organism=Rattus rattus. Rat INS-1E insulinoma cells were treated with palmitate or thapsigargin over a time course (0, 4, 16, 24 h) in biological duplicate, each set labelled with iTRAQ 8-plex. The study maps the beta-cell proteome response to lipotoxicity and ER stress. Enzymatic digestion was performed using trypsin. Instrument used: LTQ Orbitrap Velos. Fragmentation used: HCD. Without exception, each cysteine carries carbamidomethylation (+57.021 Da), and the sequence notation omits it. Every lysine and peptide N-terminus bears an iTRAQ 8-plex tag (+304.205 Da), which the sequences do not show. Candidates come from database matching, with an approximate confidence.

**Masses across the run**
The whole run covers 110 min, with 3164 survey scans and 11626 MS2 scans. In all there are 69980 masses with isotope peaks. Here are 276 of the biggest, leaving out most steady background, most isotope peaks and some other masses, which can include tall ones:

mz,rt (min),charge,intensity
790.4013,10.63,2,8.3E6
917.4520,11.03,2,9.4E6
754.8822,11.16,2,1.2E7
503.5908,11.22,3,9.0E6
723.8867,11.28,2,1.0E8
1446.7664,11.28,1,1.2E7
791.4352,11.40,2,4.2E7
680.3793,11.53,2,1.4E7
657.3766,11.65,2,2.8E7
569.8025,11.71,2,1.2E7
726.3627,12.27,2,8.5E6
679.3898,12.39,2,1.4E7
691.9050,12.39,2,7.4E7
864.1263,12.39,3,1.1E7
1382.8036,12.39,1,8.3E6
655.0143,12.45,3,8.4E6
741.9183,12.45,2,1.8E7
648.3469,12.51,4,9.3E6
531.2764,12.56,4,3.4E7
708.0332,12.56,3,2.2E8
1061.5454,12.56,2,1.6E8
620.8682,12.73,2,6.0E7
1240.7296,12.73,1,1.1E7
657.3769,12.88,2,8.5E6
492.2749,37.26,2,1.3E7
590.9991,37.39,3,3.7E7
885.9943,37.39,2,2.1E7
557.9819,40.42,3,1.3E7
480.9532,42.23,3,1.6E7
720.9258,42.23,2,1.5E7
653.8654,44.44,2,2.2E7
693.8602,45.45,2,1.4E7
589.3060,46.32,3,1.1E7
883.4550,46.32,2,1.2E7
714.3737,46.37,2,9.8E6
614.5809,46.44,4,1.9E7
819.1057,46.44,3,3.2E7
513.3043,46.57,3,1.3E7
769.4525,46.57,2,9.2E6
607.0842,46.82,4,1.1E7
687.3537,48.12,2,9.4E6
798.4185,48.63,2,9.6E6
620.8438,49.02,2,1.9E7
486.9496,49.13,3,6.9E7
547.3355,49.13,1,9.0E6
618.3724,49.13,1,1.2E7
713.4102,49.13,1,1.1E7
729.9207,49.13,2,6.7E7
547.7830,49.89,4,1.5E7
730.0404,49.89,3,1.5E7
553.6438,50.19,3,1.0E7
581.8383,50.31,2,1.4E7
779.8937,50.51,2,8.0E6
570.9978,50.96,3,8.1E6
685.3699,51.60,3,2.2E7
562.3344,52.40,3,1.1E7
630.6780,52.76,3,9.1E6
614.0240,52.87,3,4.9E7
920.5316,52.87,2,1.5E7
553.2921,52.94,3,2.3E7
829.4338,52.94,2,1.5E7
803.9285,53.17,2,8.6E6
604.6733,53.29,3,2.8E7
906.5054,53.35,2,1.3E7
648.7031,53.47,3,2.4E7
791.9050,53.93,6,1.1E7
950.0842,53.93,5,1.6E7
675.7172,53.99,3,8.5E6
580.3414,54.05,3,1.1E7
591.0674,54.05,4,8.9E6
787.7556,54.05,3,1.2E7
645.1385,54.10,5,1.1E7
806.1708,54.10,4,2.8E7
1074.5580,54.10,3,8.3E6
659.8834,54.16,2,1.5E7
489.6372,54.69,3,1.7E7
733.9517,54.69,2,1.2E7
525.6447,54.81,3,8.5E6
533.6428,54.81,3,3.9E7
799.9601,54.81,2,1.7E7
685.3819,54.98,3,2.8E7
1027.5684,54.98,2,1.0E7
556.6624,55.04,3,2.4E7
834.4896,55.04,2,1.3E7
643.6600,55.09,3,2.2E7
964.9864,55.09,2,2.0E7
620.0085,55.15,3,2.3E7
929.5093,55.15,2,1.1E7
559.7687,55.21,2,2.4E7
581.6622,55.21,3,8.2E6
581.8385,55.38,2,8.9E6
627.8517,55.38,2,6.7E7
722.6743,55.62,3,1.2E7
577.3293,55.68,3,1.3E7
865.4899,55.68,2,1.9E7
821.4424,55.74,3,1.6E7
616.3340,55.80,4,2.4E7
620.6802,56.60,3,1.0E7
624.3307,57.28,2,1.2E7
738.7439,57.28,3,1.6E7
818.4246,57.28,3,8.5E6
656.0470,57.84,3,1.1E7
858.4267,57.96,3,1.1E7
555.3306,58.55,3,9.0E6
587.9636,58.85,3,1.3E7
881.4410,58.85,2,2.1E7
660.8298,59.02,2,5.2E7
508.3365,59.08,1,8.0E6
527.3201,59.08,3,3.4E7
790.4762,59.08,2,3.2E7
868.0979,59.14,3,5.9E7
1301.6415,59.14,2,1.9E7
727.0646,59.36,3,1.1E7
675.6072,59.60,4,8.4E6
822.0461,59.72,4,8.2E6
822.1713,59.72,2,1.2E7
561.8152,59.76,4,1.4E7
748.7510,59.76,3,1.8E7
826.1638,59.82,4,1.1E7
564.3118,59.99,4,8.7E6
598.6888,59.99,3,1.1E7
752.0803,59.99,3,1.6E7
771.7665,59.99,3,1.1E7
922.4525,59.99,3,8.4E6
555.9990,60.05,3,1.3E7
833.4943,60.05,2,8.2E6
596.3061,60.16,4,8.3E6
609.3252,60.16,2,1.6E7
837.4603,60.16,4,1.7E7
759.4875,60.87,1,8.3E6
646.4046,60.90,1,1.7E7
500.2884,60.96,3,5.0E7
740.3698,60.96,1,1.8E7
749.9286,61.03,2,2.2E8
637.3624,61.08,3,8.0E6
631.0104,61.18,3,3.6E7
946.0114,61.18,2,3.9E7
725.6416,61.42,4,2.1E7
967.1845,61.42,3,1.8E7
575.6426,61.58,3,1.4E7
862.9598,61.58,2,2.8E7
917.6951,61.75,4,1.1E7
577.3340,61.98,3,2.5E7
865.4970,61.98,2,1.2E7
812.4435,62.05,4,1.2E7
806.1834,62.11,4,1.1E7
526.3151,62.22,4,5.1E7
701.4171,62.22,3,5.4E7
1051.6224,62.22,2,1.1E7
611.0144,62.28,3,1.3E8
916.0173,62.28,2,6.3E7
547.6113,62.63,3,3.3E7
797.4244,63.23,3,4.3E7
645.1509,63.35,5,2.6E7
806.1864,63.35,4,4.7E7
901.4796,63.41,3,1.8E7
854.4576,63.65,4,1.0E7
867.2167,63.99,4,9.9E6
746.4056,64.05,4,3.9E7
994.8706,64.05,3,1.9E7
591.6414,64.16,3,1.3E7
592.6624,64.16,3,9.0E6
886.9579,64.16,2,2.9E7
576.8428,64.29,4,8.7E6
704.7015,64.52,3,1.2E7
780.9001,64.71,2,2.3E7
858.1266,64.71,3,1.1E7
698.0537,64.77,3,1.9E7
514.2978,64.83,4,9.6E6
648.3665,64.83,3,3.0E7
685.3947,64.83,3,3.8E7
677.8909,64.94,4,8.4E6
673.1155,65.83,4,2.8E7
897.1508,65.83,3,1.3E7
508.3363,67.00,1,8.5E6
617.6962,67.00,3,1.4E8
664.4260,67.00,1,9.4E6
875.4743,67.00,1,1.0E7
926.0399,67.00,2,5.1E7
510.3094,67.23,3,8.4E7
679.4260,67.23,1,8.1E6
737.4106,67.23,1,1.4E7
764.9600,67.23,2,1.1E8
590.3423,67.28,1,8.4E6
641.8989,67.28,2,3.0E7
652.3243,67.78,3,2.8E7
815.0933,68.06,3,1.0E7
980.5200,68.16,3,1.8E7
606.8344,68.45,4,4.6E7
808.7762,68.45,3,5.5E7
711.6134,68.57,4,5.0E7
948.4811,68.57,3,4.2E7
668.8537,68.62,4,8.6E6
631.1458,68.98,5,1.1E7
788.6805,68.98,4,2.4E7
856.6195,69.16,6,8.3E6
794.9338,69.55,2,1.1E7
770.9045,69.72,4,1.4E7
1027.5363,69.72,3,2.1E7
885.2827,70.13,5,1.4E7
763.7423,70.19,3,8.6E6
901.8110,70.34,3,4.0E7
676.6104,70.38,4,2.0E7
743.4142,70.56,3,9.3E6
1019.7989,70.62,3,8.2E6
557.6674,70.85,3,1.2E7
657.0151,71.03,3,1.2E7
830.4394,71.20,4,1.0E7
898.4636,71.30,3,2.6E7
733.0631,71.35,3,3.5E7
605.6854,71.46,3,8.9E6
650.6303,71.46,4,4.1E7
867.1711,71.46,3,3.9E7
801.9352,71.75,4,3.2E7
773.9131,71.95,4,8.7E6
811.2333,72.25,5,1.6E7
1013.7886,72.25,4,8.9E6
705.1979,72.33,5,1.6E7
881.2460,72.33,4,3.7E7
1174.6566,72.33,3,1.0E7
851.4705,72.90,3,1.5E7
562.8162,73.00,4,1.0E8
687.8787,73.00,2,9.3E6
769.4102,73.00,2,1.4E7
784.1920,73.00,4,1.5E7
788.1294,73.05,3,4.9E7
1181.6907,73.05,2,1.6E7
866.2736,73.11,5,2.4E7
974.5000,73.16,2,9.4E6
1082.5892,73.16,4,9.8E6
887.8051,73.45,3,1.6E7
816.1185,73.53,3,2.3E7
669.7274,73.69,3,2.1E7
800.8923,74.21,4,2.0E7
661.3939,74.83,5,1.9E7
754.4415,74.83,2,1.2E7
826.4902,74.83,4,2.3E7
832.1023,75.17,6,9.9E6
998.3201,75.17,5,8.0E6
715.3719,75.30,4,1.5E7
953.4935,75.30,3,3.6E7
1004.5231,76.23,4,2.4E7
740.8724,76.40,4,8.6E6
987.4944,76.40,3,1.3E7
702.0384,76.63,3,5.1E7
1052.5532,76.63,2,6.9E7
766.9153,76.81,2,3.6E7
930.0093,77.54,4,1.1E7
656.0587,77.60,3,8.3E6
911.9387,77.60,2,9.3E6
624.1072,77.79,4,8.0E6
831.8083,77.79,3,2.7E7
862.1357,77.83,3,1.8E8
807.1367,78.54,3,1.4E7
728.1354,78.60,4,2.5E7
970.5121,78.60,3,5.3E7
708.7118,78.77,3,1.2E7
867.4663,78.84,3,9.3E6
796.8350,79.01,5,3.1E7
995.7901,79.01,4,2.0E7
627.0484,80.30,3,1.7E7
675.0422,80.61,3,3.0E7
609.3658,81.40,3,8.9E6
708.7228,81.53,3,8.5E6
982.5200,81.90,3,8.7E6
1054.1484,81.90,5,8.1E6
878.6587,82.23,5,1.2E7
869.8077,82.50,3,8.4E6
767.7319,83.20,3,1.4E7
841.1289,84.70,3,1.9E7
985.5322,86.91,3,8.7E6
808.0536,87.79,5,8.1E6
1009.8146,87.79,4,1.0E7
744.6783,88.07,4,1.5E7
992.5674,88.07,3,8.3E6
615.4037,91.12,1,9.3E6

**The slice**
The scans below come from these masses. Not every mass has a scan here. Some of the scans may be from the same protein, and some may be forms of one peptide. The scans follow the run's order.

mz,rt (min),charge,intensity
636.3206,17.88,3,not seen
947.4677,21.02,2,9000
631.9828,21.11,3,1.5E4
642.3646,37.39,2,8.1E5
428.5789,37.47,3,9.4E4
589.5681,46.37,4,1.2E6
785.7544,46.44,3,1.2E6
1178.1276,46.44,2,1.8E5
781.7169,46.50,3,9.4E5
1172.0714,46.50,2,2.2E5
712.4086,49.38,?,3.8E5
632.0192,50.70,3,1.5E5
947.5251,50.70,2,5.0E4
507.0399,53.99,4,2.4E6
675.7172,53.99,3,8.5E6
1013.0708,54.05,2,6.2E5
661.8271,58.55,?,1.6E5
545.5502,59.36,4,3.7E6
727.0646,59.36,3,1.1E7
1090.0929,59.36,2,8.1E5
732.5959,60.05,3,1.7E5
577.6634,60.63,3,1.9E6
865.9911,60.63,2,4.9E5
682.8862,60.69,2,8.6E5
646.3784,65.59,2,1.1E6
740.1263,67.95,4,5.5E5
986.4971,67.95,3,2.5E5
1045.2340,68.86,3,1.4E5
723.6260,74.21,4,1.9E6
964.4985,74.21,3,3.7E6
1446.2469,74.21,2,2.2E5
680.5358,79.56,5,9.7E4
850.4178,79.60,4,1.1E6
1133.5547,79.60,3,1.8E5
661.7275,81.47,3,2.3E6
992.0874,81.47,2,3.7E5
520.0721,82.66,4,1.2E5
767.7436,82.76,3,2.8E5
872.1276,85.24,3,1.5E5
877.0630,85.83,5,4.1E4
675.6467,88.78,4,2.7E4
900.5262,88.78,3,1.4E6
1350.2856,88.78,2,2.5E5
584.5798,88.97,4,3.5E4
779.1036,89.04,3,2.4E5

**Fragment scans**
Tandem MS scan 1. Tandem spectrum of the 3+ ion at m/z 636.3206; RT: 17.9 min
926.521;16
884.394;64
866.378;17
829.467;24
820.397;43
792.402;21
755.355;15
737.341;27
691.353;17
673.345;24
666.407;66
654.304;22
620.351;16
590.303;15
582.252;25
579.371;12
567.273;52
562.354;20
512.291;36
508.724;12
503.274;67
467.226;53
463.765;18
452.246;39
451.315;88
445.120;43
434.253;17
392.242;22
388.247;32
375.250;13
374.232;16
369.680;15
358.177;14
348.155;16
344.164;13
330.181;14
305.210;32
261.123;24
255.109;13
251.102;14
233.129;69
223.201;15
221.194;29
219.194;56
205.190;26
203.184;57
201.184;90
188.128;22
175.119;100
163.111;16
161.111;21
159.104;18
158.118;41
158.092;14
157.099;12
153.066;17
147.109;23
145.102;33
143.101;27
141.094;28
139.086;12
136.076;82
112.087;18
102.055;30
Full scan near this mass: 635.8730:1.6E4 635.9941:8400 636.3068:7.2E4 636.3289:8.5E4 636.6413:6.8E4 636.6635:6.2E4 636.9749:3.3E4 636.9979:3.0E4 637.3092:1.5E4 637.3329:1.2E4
Proposed peptide: unidentified
A peptide near this m/z would explain some peaks: M(ox)DSTEPPYSQK, 3+, precursor 636.32. Ions: 451.315: y1; 567.273: b2; 579.371: y2; 654.304: b3; 666.407: y3; 755.355: b4; 829.467: y4; 884.394: b5; 926.521: y5

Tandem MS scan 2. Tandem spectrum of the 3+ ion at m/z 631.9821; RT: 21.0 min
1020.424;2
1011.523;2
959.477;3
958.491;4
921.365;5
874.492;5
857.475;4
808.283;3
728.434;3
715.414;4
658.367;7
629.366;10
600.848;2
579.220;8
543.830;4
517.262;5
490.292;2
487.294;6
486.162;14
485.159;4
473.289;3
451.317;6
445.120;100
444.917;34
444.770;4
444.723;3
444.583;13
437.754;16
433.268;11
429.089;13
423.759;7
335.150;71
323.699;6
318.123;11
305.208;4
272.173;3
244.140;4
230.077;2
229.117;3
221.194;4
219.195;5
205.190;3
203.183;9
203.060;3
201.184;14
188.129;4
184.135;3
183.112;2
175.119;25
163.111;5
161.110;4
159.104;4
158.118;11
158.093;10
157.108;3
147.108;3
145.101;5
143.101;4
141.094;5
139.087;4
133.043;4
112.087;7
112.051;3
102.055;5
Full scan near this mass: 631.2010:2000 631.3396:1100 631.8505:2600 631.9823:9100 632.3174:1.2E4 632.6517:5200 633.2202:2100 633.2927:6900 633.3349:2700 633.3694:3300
Proposed peptide: QGRVEVLNDEDCR
Confidence: 0.99
Annotated peaks: 175.119: y1; 335.150: y2; 579.220: y4; 808.283: y6; 921.365: y7; 1020.424: y8; 433.268: b1; 490.292: b2; 323.699: b3++; 874.492: b5; 437.754: b5++; 487.294: b6++; 543.830: b7++; 600.848: b8++; 658.367: b9++; 157.108: y1-H2O; 158.093: y1-NH3; 318.123: y2-NH3; 629.366: b3-NH3; 728.434: b4-NH3; 857.475: b5-NH3; 102.055: imm E; 112.087: imm R-NH3; 133.043: imm C(cam); 305.208: cleaved tag

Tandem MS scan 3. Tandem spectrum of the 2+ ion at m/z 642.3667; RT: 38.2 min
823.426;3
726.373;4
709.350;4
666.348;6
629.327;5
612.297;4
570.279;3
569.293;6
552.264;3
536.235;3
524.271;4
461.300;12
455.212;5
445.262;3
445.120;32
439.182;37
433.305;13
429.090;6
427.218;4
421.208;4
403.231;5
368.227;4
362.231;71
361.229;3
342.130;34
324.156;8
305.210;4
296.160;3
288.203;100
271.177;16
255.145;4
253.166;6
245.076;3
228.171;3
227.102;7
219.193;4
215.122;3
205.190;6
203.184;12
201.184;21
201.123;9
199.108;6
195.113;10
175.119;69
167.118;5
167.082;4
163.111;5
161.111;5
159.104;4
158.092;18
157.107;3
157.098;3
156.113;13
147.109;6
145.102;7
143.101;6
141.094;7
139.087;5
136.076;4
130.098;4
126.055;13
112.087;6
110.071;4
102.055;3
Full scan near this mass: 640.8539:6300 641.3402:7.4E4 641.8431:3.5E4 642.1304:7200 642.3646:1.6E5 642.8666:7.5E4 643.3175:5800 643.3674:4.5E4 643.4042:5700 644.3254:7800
Proposed peptide: GVPPPEDLR
Confidence: 0.99
Annotated peaks: 175.119: y1; 288.203: y2; 403.231: y3; 629.327: y5; 726.373: y6; 823.426: y7; 362.231: b1; 461.300: b2; 157.107: y1-H2O; 158.092: y1-NH3; 271.177: y2-NH3; 612.297: y5-NH3; 709.350: y6-NH3; 433.305: a2; 167.118: PP-CO internal; 195.113: PP internal; 199.108: PE-CO internal; 227.102: PE internal; 245.076: ED internal; 324.156: PPE internal; 342.130: PED internal; 421.208: PPPE internal; 439.182: PPED internal; 455.212: PEDL internal; 536.235: PPPED internal; 552.264: PPEDL internal; 102.055: imm E; 112.087: imm R-NH3; 305.210: cleaved tag

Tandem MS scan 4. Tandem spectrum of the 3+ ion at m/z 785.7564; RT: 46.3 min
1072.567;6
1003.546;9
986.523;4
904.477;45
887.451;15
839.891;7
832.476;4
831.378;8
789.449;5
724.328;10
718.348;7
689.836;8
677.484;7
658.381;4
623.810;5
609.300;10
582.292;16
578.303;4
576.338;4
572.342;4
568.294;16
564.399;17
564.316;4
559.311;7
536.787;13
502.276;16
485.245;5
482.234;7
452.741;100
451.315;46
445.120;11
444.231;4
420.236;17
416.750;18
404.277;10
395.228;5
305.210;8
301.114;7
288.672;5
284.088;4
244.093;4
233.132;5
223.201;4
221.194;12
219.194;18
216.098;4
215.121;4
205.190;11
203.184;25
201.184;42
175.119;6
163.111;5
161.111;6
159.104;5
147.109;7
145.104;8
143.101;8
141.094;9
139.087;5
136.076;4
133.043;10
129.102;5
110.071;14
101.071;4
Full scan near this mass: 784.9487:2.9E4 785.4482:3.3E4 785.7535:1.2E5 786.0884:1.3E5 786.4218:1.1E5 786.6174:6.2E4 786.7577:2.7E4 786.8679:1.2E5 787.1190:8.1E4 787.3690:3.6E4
Proposed peptide: DRVNDVCTNGQDLIK
Confidence: 0.99
Annotated peaks: 451.315: y1; 564.399: y2; 677.484: y3; 420.236: b1; 576.338: b2; 288.672: b2++; 789.449: b4; 395.228: b4++; 904.477: b5; 452.741: b5++; 1003.546: b6; 502.276: b6++; 582.292: b7++; 689.836: b9++; 718.348: b10++; 839.891: b12++; 559.311: b2-NH3; 658.381: b3-NH3; 887.451: b5-NH3; 444.231: b5-NH3++; 986.523: b6-NH3; 623.810: b8-H2O++; 831.378: b12-NH3++; 216.098: TN internal; 244.093: QD internal; 301.114: GQD internal; 485.245: RVND internal; 101.071: imm Q; 133.043: imm C(cam); 305.210: cleaved tag

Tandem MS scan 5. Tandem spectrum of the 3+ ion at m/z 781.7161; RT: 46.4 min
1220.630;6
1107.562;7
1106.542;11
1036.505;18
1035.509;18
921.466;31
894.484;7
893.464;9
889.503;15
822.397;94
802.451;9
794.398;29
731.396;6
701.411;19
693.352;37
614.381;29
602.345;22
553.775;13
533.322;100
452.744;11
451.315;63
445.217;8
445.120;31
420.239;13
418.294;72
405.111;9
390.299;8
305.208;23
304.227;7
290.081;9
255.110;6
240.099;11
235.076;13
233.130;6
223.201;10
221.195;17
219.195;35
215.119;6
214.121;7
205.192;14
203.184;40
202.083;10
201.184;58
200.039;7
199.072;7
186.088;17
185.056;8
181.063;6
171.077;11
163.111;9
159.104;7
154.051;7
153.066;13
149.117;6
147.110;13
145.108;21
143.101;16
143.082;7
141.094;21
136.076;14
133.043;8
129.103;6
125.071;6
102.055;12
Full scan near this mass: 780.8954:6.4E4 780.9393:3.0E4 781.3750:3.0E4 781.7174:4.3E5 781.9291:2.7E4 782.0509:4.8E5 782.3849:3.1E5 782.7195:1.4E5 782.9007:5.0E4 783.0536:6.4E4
Proposed peptide: LDCEVNANSM(ox)STSYK
Confidence: 0.99
Annotated peaks: 451.315: y1; 614.381: y2; 701.411: y3; 802.451: y4; 889.503: y5; 1036.505: y6; 418.294: b1; 533.322: b2; 693.352: b3; 822.397: b4; 921.466: b5; 1035.509: b6; 1106.542: b7; 553.775: y7-NH3++; 390.299: a1; 794.398: a4; 893.464: a5; 186.088: NA internal; 202.083: NS internal; 214.121: VN internal; 235.076: SM(ox) internal; 290.081: CE internal; 405.111: DCE internal; 102.055: imm E; 133.043: imm C(cam); 136.076: imm Y; 305.208: cleaved tag; 1107.562: b7 isotope

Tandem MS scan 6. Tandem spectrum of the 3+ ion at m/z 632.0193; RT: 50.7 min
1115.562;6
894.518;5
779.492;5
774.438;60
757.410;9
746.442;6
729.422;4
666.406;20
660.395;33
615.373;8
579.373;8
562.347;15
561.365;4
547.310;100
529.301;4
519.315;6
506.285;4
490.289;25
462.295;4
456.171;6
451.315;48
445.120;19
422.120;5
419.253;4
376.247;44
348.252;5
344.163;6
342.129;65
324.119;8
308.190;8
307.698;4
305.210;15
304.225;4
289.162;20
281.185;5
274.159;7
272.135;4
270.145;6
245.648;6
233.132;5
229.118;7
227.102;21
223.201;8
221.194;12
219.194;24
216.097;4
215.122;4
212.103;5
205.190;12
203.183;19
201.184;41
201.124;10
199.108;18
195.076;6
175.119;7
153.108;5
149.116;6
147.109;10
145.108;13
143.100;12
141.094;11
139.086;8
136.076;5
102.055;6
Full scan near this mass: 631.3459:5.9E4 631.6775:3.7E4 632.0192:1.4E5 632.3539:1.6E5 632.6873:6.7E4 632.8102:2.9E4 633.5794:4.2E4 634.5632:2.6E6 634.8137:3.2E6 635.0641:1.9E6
Proposed peptide: ANGINPEDLSQK
Confidence: 0.99
Annotated peaks: 451.315: y1; 579.373: y2; 666.406: y3; 779.492: y4; 894.518: y5; 376.247: b1; 490.289: b2; 547.310: b3; 660.395: b4; 774.438: b5; 1115.562: b8; 561.365: y2-H2O; 562.347: y2-NH3; 529.301: b3-H2O; 757.410: b5-NH3; 348.252: a1; 462.295: a2; 519.315: a3; 746.442: a5; 199.108: PE-CO internal; 201.124: LS internal; 212.103: NP internal; 216.097: SQ internal; 227.102: PE internal; 229.118: DL internal; 324.119: PED-H2O internal; 342.129: PED internal; 456.171: NPED internal; 102.055: imm E; 305.210: cleaved tag

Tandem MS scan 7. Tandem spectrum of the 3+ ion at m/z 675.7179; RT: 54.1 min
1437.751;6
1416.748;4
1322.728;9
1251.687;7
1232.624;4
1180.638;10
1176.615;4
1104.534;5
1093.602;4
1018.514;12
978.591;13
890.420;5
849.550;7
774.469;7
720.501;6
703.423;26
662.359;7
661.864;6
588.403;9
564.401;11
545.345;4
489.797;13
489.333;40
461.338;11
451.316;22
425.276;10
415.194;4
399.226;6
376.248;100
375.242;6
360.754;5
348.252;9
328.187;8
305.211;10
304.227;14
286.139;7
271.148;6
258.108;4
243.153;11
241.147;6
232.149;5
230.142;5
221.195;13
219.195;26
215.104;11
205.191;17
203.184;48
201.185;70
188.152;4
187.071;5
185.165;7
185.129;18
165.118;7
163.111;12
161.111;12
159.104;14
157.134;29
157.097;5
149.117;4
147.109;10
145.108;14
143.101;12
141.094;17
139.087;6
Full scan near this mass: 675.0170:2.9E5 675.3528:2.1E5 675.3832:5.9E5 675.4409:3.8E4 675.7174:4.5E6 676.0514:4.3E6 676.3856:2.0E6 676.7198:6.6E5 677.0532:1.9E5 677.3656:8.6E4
Proposed peptide: AIVDAASDEERLK
Confidence: 0.99
Annotated peaks: 451.316: y1; 564.401: y2; 720.501: y3; 360.754: y3++; 849.550: y4; 425.276: y4++; 978.591: y5; 489.797: y5++; 1093.602: y6; 1180.638: y7; 1251.687: y8; 1322.728: y9; 661.864: y9++; 1437.751: y10; 376.248: b1; 489.333: b2; 588.403: b3; 703.423: b4; 774.469: b5; 1176.615: b9; 348.252: a1; 461.338: a2; 187.071: DA internal; 215.104: VD internal; 258.108: DAA internal; 286.139: VDA internal; 328.187: IVD internal; 399.226: IVDA internal; 415.194: EER internal; 305.211: cleaved tag; 662.359: y9++ isotope

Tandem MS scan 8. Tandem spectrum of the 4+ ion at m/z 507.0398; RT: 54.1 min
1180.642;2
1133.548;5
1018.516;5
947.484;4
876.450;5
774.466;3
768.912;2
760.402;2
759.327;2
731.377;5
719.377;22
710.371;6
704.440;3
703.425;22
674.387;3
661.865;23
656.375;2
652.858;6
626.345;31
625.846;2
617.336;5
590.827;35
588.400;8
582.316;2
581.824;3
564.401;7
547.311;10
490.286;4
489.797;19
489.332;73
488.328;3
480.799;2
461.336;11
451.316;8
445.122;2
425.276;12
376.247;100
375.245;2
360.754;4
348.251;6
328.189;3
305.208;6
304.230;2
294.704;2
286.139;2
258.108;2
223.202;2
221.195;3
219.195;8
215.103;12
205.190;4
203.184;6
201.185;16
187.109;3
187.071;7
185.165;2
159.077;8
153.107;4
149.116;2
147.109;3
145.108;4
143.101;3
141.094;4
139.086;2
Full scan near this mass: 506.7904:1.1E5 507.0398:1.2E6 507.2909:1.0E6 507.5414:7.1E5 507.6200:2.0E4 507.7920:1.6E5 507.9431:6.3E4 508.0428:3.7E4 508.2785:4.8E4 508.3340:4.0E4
Same neutral mass as scan 7, at another charge and at about the same time. Recurring here: scan 7's b5, y1, y2, y3++, y4++, y5++, y7 and y9++.
Proposed peptide: AIVDAASDEERLK
Confidence: 0.99
Annotated peaks: 451.316: y1; 564.401: y2; 360.754: y3++; 425.276: y4++; 489.797: y5++; 547.311: y6++; 1180.642: y7; 590.827: y7++; 626.345: y8++; 661.865: y9++; 719.377: y10++; 768.912: y11++; 376.247: b1; 489.332: b2; 588.400: b3; 703.425: b4; 774.466: b5; 731.377: b11++; 581.824: y7-H2O++; 582.316: y7-NH3++; 617.336: y8-H2O++; 652.858: y9-H2O++; 710.371: y10-H2O++; 760.402: y11-NH3++; 348.251: a1; 461.336: a2; 159.077: AS internal; 187.071: DA internal; 187.109: VD-CO internal; 215.103: VD internal; 258.108: DAA internal; 286.139: VDA internal; 328.189: IVD internal; 305.208: cleaved tag; 704.440: b4 isotope

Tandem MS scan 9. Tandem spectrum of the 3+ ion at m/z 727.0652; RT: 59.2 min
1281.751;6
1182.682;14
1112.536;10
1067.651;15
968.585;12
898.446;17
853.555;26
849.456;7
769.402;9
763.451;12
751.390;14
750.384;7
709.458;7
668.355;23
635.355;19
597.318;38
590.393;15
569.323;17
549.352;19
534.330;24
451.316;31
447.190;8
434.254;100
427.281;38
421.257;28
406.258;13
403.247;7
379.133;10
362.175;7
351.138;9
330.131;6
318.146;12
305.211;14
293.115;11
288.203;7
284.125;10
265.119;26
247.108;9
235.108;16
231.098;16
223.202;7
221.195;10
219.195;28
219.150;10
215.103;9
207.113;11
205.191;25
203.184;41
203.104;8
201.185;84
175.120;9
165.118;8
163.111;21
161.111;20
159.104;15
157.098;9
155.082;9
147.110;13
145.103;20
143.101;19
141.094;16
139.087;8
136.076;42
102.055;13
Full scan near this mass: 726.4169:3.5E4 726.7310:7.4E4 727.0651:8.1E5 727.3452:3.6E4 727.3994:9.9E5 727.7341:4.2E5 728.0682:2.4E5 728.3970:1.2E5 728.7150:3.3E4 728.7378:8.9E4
Proposed peptide: EYATEVDVDFVRK
Confidence: 0.99
Annotated peaks: 451.316: y1; 853.555: y4; 427.281: y4++; 968.585: y5; 1067.651: y6; 534.330: y6++; 1182.682: y7; 1281.751: y8; 434.254: b1; 597.318: b2; 668.355: b3; 769.402: b4; 898.446: b5; 1112.536: b7; 590.393: y2-NH3; 751.390: b4-H2O; 406.258: a1; 569.323: a2; 203.104: TE-CO internal; 207.113: YA-CO internal; 215.103: VD internal; 231.098: TE internal; 235.108: YA internal; 330.131: DVD internal; 362.175: VDF internal; 403.247: FVR internal; 102.055: imm E; 136.076: imm Y; 305.211: cleaved tag

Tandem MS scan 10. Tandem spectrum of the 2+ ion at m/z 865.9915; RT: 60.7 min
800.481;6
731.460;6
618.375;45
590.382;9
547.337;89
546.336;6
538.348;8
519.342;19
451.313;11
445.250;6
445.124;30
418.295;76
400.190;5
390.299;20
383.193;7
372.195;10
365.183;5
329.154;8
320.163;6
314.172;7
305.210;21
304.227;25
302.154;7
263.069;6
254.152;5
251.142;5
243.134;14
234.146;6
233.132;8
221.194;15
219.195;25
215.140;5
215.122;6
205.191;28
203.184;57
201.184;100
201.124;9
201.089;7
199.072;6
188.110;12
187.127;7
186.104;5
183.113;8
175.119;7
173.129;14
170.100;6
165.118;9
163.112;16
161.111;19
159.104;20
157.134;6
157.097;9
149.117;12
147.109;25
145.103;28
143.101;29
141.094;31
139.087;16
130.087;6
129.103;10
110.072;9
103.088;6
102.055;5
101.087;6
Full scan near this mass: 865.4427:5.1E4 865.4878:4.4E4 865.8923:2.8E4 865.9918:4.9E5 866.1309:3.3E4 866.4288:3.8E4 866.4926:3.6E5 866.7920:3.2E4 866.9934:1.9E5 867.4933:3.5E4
Proposed peptide: LEAISIM(ox)DSK
Confidence: 0.99
Annotated peaks: 451.313: y1; 538.348: y2; 418.295: b1; 547.337: b2; 618.375: b3; 731.460: b4; 800.481: b5-H2O; 390.299: a1; 519.342: a2; 590.382: a3; 314.172: EAI internal; 102.055: imm E; 305.210: cleaved tag

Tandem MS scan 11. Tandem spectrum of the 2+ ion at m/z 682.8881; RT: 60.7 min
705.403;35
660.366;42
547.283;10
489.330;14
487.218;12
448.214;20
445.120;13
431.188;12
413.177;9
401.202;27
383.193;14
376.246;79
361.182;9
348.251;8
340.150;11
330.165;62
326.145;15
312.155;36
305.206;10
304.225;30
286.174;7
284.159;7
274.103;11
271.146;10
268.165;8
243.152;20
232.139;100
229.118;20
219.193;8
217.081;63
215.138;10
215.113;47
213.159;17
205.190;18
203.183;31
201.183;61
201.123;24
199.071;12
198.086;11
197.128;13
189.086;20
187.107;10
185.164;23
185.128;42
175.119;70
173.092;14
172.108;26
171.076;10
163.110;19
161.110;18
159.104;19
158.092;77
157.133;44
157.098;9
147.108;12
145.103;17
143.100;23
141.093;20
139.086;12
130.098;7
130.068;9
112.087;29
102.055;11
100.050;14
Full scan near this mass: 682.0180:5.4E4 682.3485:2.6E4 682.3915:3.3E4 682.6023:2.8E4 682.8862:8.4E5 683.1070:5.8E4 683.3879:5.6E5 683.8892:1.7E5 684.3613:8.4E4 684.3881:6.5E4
Proposed peptide: ALTDLVSEGR
Confidence: 0.99
Annotated peaks: 175.119: y1; 232.139: y2; 361.182: y3; 448.214: y4; 547.283: y5; 660.366: y6; 376.246: b1; 489.330: b2; 705.403: b4; 158.092: y1-NH3; 215.113: y2-NH3; 431.188: y4-NH3; 348.251: a1; 274.103: SEG internal; 312.155: LTD-H2O internal; 330.165: LTD internal; 102.055: imm E; 112.087: imm R-NH3; 305.206: cleaved tag

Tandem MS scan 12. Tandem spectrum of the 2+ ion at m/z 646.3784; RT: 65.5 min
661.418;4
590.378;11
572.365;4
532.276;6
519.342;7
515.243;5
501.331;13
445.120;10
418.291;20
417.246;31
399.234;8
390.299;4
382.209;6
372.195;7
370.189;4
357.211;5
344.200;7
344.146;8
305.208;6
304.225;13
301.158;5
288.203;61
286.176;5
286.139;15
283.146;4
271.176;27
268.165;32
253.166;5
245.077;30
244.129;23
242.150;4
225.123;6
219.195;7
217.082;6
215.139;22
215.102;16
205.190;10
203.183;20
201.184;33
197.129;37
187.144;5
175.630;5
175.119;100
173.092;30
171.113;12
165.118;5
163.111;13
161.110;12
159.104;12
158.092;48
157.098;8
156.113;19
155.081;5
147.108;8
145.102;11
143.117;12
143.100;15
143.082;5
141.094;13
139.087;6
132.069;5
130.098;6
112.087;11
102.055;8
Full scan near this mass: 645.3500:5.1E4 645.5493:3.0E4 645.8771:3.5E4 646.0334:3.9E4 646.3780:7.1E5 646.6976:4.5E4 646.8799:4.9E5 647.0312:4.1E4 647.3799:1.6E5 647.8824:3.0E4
Proposed peptide: LTAAVDELR
Confidence: 0.99
Annotated peaks: 175.119: y1; 288.203: y2; 417.246: y3; 532.276: y4; 418.291: b1; 519.342: b2; 590.378: b3; 661.418: b4; 158.092: y1-NH3; 271.176: y2-NH3; 399.234: y3-H2O; 515.243: y4-NH3; 501.331: b2-H2O; 572.365: b3-H2O; 390.299: a1; 242.150: AAV internal; 244.129: TAA internal; 286.139: AVD internal; 344.146: VDE internal; 102.055: imm E; 112.087: imm R-NH3; 305.208: cleaved tag

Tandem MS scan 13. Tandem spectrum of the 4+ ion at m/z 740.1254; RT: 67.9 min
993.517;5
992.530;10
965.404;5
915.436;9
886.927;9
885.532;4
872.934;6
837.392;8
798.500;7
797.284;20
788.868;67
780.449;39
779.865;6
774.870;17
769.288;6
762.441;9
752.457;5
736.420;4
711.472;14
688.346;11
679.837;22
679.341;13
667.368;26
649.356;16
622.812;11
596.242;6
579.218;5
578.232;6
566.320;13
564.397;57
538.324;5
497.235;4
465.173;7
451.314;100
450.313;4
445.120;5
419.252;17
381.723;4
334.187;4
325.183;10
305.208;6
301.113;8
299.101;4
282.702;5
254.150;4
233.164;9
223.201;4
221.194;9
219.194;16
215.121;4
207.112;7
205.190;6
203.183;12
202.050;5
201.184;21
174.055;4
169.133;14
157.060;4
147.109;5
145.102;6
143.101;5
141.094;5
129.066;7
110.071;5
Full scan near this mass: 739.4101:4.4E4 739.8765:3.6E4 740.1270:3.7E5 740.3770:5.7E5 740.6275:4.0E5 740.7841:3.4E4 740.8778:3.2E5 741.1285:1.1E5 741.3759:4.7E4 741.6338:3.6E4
Proposed peptide: NFTIPDHDNW(diox)PVGAGDSSFIK
Confidence: 0.90
Annotated peaks: 451.314: y1; 564.397: y2; 282.702: y2++; 711.472: y3; 798.500: y4; 885.532: y5; 419.252: b1; 566.320: b2; 667.368: b3; 780.449: b4; 992.530: b6; 622.812: b8++; 679.837: b9++; 788.868: b10++; 837.392: b11++; 886.927: b12++; 915.436: b13++; 649.356: b3-H2O; 762.441: b4-H2O; 779.865: b10-H2O++; 538.324: a2; 752.457: a4; 129.066: GA internal; 254.150: PVG internal; 301.113: GAGD internal; 325.183: PVGA internal; 465.173: PDHD internal; 497.235: PVGAGD internal; 579.218: PDHDN internal; 797.284: PDHDNW(diox) internal; 110.071: imm H; 305.208: cleaved tag; 993.517: b6 isotope

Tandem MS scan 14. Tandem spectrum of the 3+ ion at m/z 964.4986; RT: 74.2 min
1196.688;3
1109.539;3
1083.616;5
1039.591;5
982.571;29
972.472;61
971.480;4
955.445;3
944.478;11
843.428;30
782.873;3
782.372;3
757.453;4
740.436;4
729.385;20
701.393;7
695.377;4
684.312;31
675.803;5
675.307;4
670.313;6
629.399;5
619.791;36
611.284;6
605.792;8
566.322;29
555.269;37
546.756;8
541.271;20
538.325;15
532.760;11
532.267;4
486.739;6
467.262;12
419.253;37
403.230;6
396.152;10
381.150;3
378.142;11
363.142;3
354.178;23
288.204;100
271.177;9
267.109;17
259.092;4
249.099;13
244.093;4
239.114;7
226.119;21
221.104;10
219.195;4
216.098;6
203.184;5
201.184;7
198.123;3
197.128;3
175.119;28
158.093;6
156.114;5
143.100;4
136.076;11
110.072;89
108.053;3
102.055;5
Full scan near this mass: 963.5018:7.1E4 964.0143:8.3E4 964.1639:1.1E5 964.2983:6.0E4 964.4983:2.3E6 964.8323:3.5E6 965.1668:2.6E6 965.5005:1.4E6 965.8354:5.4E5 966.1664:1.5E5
Proposed peptide: NFYNEHEEITNLTPQQLIDLR
Confidence: 0.99
Annotated peaks: 175.119: y1; 288.204: y2; 403.230: y3; 629.399: y5; 757.453: y6; 982.571: y8; 1083.616: y9; 1196.688: y10; 419.253: b1; 566.322: b2; 729.385: b3; 843.428: b4; 972.472: b5; 1109.539: b6; 555.269: b6++; 619.791: b7++; 684.312: b8++; 158.093: y1-NH3; 271.177: y2-NH3; 740.436: y6-NH3; 546.756: b6-NH3++; 611.284: b7-NH3++; 675.307: b8-H2O++; 675.803: b8-NH3++; 782.372: b10-H2O++; 782.873: b10-NH3++; 538.325: a2; 701.393: a3; 944.478: a5; 198.123: PQ-CO internal; 216.098: TN internal; 226.119: PQ internal; 239.114: EH-CO internal; 244.093: NE internal; 249.099: EH-H2O internal; 259.092: EE internal; 267.109: EH internal; 354.178: PQQ internal; 363.142: NEH-H2O internal; 378.142: EHE-H2O internal; 381.150: NEH internal; 396.152: EHE internal; 467.262: PQQL internal; 695.377: PQQLID internal; 102.055: imm E; 110.072: imm H; 136.076: imm Y

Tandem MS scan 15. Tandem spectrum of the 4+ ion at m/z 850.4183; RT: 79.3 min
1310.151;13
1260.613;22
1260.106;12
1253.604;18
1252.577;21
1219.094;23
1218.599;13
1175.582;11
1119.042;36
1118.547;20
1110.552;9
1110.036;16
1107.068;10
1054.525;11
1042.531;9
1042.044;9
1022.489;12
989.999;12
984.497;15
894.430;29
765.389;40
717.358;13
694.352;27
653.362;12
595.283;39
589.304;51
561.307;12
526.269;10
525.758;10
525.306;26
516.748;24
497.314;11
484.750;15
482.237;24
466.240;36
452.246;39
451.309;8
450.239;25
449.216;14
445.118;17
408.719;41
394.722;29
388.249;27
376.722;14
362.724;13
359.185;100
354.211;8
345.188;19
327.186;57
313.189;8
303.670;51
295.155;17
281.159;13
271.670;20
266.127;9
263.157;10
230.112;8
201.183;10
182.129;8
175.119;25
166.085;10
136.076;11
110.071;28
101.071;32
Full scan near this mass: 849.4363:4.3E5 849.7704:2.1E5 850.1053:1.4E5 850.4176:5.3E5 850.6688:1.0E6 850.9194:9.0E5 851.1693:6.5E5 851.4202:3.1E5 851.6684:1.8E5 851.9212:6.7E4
Proposed peptide: M(ox)HQVM(ox)SIEEVERILDETQEAVEYQR
Confidence: 0.99
Annotated peaks: 175.119: y1; 466.240: y3; 595.283: y4; 694.352: y5; 765.389: y6; 894.430: y7; 1022.489: y8; 1252.577: y10; 1118.547: y18++; 1218.599: y20++; 452.246: b1; 589.304: b2; 295.155: b2++; 717.358: b3; 359.185: b3++; 408.719: b4++; 482.237: b5++; 525.758: b6++; 449.216: y3-NH3; 1110.036: y18-NH3++; 525.306: b2-CH4SO; 653.362: b3-CH4SO; 516.748: b6-H2O++; 561.307: a2; 230.112: TQ internal; 266.127: HQ internal; 101.071: imm Q; 110.071: imm H; 136.076: imm Y; 526.269: b6++ isotope; 1110.552: y18-NH3++ isotope; 1119.042: y18++ isotope; 1219.094: y20++ isotope

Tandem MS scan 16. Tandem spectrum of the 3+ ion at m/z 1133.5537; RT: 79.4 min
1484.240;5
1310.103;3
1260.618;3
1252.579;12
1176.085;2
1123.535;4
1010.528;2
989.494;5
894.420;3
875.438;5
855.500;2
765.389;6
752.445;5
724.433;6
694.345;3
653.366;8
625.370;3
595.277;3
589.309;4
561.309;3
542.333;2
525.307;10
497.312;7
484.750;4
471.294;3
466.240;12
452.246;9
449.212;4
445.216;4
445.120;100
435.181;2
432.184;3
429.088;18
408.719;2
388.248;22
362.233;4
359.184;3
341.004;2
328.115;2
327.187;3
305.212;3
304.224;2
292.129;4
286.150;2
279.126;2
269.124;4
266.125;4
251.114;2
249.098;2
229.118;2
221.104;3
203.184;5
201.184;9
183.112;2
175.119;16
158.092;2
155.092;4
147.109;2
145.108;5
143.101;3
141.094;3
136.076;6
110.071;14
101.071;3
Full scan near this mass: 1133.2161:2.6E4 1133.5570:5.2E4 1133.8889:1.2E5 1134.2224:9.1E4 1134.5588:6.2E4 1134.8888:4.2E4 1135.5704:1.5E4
Same neutral mass as scan 15, in a different charge state and at about the same time. Recurring here: scan 15's b4++, y1, y3, y4, y5, y6, y7 and y10.
Proposed peptide: M(ox)HQVM(ox)SIEEVERILDETQEAVEYQR
Confidence: 0.99
Annotated peaks: 175.119: y1; 466.240: y3; 595.277: y4; 694.345: y5; 765.389: y6; 894.420: y7; 1123.535: y9; 1252.579: y10; 875.438: y14++; 989.494: y16++; 452.246: b1; 589.309: b2; 359.184: b3++; 408.719: b4++; 158.092: y1-NH3; 286.150: y2-NH3; 449.212: y3-NH3; 525.307: b2-CH4SO; 653.366: b3-CH4SO; 561.309: a2; 101.071: imm Q; 110.071: imm H; 136.076: imm Y; 305.212: cleaved tag

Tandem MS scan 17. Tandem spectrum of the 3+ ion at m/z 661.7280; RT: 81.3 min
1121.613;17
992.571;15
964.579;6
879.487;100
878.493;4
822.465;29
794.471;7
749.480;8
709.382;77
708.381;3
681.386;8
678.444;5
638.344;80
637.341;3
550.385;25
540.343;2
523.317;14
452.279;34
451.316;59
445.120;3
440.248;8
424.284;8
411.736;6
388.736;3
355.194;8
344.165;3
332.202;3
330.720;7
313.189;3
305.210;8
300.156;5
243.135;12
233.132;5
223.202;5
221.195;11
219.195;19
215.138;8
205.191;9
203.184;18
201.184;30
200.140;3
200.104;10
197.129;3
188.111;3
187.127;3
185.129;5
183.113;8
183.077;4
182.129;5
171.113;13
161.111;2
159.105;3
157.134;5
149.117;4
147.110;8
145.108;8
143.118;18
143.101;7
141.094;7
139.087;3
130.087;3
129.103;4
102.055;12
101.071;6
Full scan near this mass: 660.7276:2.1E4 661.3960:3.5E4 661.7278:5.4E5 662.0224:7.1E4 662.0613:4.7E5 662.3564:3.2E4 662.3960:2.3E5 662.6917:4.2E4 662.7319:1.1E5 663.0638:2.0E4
Proposed peptide: FADALGLELAQVK
Confidence: 0.99
Annotated peaks: 451.316: y1; 550.385: y2; 678.444: y3; 749.480: y4; 452.279: b1; 523.317: b2; 638.344: b3; 709.382: b4; 822.465: b5; 879.487: b6; 992.571: b7; 1121.613: b8; 424.284: a1; 681.386: a4; 794.471: a5; 964.579: a7; 143.118: LG-CO internal; 157.134: AL-CO internal; 171.113: LG internal; 185.129: AL internal; 200.104: AQ internal; 215.138: LE-CO internal; 243.135: LE internal; 300.156: DAL internal; 313.189: LAQ internal; 101.071: imm Q; 102.055: imm E; 305.210: cleaved tag

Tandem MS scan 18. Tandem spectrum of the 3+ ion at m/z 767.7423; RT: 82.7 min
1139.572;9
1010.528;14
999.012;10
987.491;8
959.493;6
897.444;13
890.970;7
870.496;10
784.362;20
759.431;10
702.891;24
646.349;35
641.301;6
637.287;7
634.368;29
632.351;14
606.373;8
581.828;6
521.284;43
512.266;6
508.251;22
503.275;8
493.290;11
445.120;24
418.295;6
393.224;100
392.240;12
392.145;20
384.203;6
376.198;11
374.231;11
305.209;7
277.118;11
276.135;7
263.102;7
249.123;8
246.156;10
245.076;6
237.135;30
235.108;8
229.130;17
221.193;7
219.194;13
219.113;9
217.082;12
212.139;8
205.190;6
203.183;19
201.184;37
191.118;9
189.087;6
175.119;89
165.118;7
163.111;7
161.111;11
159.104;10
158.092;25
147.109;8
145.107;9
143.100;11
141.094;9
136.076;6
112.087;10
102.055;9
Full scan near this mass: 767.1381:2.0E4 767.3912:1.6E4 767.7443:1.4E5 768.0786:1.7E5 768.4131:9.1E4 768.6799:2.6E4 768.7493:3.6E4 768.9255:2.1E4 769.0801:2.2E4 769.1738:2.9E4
Proposed peptide: SELPRFQELIFEDFAR
Confidence: 0.99
Annotated peaks: 175.119: y1; 246.156: y2; 393.224: y3; 508.251: y4; 637.287: y5; 784.362: y6; 897.444: y7; 1010.528: y8; 1139.572: y9; 890.970: y14++; 392.240: b1; 521.284: b2; 634.368: b3; 581.828: b7++; 646.349: b8++; 702.891: b9++; 759.431: b10++; 158.092: y1-NH3; 229.130: y2-NH3; 376.198: y3-NH3; 503.275: b2-H2O; 870.496: b5-NH3; 493.290: a2; 606.373: a3; 191.118: FA-CO internal; 217.082: ED-CO internal; 219.113: FA internal; 235.108: DF-CO internal; 245.076: ED internal; 249.123: FE-CO internal; 263.102: DF internal; 276.135: FQ internal; 277.118: FE internal; 392.145: FED internal; 102.055: imm E; 112.087: imm R-NH3; 305.209: cleaved tag

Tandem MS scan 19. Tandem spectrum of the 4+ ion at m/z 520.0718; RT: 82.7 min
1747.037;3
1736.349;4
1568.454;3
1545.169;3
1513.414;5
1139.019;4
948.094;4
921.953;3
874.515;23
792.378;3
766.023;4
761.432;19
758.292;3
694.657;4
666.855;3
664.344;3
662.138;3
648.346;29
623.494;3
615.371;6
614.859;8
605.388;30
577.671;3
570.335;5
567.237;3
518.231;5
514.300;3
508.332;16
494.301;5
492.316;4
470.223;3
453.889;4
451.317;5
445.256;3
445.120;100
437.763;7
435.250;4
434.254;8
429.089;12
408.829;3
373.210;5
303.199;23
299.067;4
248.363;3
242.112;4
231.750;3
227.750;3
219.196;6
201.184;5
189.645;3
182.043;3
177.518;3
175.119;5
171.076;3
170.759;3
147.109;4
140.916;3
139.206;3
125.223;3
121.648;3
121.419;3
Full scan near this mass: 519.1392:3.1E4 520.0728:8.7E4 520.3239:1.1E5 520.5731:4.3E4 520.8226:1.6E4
Proposed peptide: EVDILISTALIPGK
Confidence: 0.99
Annotated peaks: 451.317: y1; 508.332: y2; 605.388: y3; 303.199: y3++; 434.254: b1; 648.346: b3; 761.432: b4; 874.515: b5; 373.210: ISTA internal; 435.250: b1 isotope

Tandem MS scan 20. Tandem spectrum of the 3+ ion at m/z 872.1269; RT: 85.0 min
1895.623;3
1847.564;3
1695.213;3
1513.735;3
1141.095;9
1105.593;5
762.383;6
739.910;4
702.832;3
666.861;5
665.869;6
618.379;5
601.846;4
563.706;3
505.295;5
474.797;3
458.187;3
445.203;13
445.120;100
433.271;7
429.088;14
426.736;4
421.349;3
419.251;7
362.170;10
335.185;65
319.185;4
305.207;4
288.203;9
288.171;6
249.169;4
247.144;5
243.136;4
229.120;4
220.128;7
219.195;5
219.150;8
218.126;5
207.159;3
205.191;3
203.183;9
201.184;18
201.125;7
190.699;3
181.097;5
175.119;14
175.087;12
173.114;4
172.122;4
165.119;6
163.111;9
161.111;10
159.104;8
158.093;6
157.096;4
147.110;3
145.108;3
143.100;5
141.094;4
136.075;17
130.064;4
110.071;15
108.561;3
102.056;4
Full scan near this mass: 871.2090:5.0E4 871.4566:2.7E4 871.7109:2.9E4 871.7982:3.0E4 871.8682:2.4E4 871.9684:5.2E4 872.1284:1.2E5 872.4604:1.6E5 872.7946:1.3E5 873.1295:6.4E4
Proposed peptide: no reliable match

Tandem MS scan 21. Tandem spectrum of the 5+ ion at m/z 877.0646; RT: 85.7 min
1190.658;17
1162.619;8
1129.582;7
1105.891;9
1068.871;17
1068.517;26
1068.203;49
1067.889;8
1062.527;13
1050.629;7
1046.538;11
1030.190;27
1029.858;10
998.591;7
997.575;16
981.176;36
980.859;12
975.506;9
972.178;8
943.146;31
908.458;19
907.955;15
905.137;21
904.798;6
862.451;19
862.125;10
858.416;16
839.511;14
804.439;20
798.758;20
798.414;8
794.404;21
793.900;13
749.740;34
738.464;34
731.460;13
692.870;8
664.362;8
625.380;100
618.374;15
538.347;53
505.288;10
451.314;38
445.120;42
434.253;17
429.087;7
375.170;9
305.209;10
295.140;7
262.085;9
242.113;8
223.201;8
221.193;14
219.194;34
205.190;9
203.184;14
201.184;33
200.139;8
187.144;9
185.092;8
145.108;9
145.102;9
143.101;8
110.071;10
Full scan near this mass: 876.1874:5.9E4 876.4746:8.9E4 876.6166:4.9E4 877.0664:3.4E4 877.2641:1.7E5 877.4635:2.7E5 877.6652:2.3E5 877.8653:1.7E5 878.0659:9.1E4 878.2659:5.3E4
Proposed peptide: EALLSSAVDHGSDEVKFWQDLM(ox)NIAGTTLSSK with an M+3 precursor
Confidence: 0.55
Runners-up: EALLSSAVDHGSDEVKFW(ox)QDLMNIAGTTLSSK with an M+3 precursor, probability 0.20; EALLSSAVDHGSDEVKFWQDLM(ox)N(deam)IAGTTLSSK with an M+2 precursor, probability 0.20
Annotated peaks for the first candidate: 451.314: y1; 538.347: y2; 625.380: y3; 738.464: y4; 839.511: y5; 997.575: y7; 434.253: b1; 505.288: b2; 618.374: b3; 731.460: b4; 1190.658: b9; 664.362: b10++; 692.870: b11++; 793.900: b13++; 858.416: b14++; 907.955: b15++; 749.740: b16+++; 798.758: b17+++; 262.085: M(ox)N internal; 375.170: LM(ox)N internal; 110.071: imm H; 305.209: cleaved tag; 794.404: b13++ isotope; 908.458: b15++ isotope; 998.591: y7 isotope

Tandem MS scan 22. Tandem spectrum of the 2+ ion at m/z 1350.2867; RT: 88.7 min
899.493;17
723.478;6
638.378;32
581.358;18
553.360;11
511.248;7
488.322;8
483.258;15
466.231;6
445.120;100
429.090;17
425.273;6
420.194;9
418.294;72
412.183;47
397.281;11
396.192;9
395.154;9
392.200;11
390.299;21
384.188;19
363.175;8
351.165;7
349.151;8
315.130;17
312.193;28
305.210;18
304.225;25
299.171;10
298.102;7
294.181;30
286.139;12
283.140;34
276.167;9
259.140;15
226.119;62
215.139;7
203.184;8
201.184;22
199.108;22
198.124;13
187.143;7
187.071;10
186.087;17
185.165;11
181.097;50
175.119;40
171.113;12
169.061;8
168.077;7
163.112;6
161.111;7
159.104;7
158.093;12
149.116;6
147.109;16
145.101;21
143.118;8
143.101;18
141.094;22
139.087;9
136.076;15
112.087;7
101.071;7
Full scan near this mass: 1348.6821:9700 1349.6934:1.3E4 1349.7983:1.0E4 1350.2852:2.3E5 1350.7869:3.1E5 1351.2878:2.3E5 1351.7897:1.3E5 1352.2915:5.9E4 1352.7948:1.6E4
Proposed peptide: LYGIQGIPTLIVLDPQGEVITR
Confidence: 0.90
Annotated peaks: 175.119: y1; 276.167: y2; 488.322: y4; 899.493: y8; 418.294: b1; 581.358: b2; 638.378: b3; 158.093: y1-NH3; 259.140: y2-NH3; 390.299: a1; 553.360: a2; 283.140: PQG internal; 286.139: GEV internal; 294.181: IPT-H2O internal; 299.171: GIQ internal; 312.193: IPT internal; 315.130: QGE internal; 412.183: PQGE internal; 425.273: IPTL internal; 511.248: PQGEV internal; 101.071: imm Q; 112.087: imm R-NH3; 136.076: imm Y; 305.210: cleaved tag

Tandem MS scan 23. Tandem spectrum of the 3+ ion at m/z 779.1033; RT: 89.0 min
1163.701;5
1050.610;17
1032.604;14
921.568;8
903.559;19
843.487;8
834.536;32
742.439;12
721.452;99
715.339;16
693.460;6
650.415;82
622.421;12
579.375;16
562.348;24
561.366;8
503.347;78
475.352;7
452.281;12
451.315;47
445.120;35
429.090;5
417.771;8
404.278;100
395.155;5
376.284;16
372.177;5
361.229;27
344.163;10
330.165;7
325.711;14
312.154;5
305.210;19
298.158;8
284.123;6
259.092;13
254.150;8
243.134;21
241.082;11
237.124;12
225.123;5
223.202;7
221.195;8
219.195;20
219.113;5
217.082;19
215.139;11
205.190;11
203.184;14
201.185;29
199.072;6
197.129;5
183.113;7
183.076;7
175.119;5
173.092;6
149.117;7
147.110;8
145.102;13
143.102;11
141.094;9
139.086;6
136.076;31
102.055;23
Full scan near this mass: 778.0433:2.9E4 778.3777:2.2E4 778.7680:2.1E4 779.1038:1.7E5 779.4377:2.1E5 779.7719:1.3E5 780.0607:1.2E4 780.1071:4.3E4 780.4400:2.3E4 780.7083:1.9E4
Proposed peptide: VVFAISELEEATYQK
Confidence: 0.99
Annotated peaks: 451.315: y1; 579.375: y2; 742.439: y3; 843.487: y4; 404.278: b1; 503.347: b2; 650.415: b3; 721.452: b4; 834.536: b5; 921.568: b6; 1050.610: b7; 1163.701: b8; 561.366: y2-H2O; 562.348: y2-NH3; 903.559: b6-H2O; 1032.604: b7-H2O; 376.284: a1; 475.352: a2; 622.421: a3; 693.460: a4; 173.092: AT internal; 199.072: SE-H2O internal; 215.139: EL-CO internal; 217.082: SE internal; 219.113: FA internal; 225.123: EL-H2O internal; 241.082: EE-H2O internal; 243.134: EL internal; 259.092: EE internal; 312.154: ISE-H2O internal; 330.165: ISE internal; 372.177: ELE internal; 102.055: imm E; 136.076: imm Y; 305.210: cleaved tag

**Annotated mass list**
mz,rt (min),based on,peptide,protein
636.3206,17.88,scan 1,unlabelled,-
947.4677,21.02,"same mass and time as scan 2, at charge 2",QGRVEVLNDEDCR,Nxn
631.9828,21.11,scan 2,QGRVEVLNDEDCR,Nxn
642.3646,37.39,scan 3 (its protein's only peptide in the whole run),GVPPPEDLR,Plekha6 (rests on one peptide)
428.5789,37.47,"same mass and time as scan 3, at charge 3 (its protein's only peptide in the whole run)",GVPPPEDLR,Plekha6 (rests on one peptide)
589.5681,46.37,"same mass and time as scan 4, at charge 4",DRVNDVCTNGQDLIK,Sptan1
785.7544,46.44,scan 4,DRVNDVCTNGQDLIK,Sptan1
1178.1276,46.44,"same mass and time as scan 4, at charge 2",DRVNDVCTNGQDLIK,Sptan1
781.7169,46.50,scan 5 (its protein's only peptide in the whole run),LDCEVNANSM(ox)STSYK,Ankhd1 (rests on one peptide)
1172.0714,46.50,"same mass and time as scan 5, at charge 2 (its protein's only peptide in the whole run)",LDCEVNANSM(ox)STSYK,Ankhd1 (rests on one peptide)
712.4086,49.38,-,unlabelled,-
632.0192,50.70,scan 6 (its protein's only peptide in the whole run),ANGINPEDLSQK,Apba1 (or a close relative) (rests on one peptide)
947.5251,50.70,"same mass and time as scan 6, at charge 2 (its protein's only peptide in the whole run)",ANGINPEDLSQK,Apba1 (or a close relative) (rests on one peptide)
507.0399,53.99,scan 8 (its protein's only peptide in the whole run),AIVDAASDEERLK,Hpf1 (rests on one peptide)
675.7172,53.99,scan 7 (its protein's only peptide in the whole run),AIVDAASDEERLK,Hpf1 (rests on one peptide)
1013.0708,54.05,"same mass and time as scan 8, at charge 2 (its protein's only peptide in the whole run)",AIVDAASDEERLK,Hpf1 (rests on one peptide)
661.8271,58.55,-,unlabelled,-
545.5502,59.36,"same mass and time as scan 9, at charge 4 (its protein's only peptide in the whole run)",EYATEVDVDFVRK,Ap1b1 (or a close relative) (rests on one peptide)
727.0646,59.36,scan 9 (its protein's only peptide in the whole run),EYATEVDVDFVRK,Ap1b1 (or a close relative) (rests on one peptide)
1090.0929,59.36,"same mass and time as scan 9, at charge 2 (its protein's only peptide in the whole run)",EYATEVDVDFVRK,Ap1b1 (or a close relative) (rests on one peptide)
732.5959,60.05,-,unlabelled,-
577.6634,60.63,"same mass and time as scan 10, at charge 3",LEAISIM(ox)DSK,Vars1
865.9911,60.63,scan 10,LEAISIM(ox)DSK,Vars1
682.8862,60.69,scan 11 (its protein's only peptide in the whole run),ALTDLVSEGR,Irs2 (rests on one peptide)
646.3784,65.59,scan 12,LTAAVDELR,Pecr
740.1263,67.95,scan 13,NFTIPDHDNW(diox)PVGAGDSSFIK,Pecr
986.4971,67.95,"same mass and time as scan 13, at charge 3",NFTIPDHDNW(diox)PVGAGDSSFIK,Pecr
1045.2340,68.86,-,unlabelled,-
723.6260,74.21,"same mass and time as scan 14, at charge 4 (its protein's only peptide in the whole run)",NFYNEHEEITNLTPQQLIDLR,Ddx42 (rests on one peptide)
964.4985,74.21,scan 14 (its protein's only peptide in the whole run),NFYNEHEEITNLTPQQLIDLR,Ddx42 (rests on one peptide)
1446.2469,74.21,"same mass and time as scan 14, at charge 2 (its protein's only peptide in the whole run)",NFYNEHEEITNLTPQQLIDLR,Ddx42 (rests on one peptide)
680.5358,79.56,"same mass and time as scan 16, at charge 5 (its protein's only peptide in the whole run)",M(ox)HQVM(ox)SIEEVERILDETQEAVEYQR,Chmp6 (rests on one peptide)
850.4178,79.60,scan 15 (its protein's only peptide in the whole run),M(ox)HQVM(ox)SIEEVERILDETQEAVEYQR,Chmp6 (rests on one peptide)
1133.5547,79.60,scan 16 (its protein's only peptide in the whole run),M(ox)HQVM(ox)SIEEVERILDETQEAVEYQR,Chmp6 (rests on one peptide)
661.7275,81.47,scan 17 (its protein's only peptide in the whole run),FADALGLELAQVK,Ppp1r3d (rests on one peptide)
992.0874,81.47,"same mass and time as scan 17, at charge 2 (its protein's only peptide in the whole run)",FADALGLELAQVK,Ppp1r3d (rests on one peptide)
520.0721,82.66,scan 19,EVDILISTALIPGK,Nnt
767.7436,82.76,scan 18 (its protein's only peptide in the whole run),SELPRFQELIFEDFAR,Niban2 (rests on one peptide)
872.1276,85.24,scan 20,unlabelled,-
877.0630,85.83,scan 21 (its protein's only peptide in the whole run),EALLSSAVDHGSDEVKFWQDLM(ox)NIAGTTLSSK with an M+3 precursor (modification uncertain),Cct2 (rests on one peptide)
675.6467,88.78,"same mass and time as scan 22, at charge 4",LYGIQGIPTLIVLDPQGEVITR,Nxn
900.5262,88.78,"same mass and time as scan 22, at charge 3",LYGIQGIPTLIVLDPQGEVITR,Nxn
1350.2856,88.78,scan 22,LYGIQGIPTLIVLDPQGEVITR,Nxn
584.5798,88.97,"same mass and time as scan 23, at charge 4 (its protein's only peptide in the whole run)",VVFAISELEEATYQK,Gdap2 (rests on one peptide)
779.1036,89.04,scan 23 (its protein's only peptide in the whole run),VVFAISELEEATYQK,Gdap2 (rests on one peptide)

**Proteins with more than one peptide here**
- Scans 2 and 22: 2 peptides of Nucleoredoxin (Nxn, A0A8I6A4C2, Rattus norvegicus). These scans cover residues 269-303 of its 435 residues.
- Scans 12 and 13: 2 peptides of Peroxisomal trans-2-enoyl-CoA reductase (Pecr, Q9WVK3, Rattus norvegicus). These scans cover residues 55-63 and 271-291 of its 303 residues.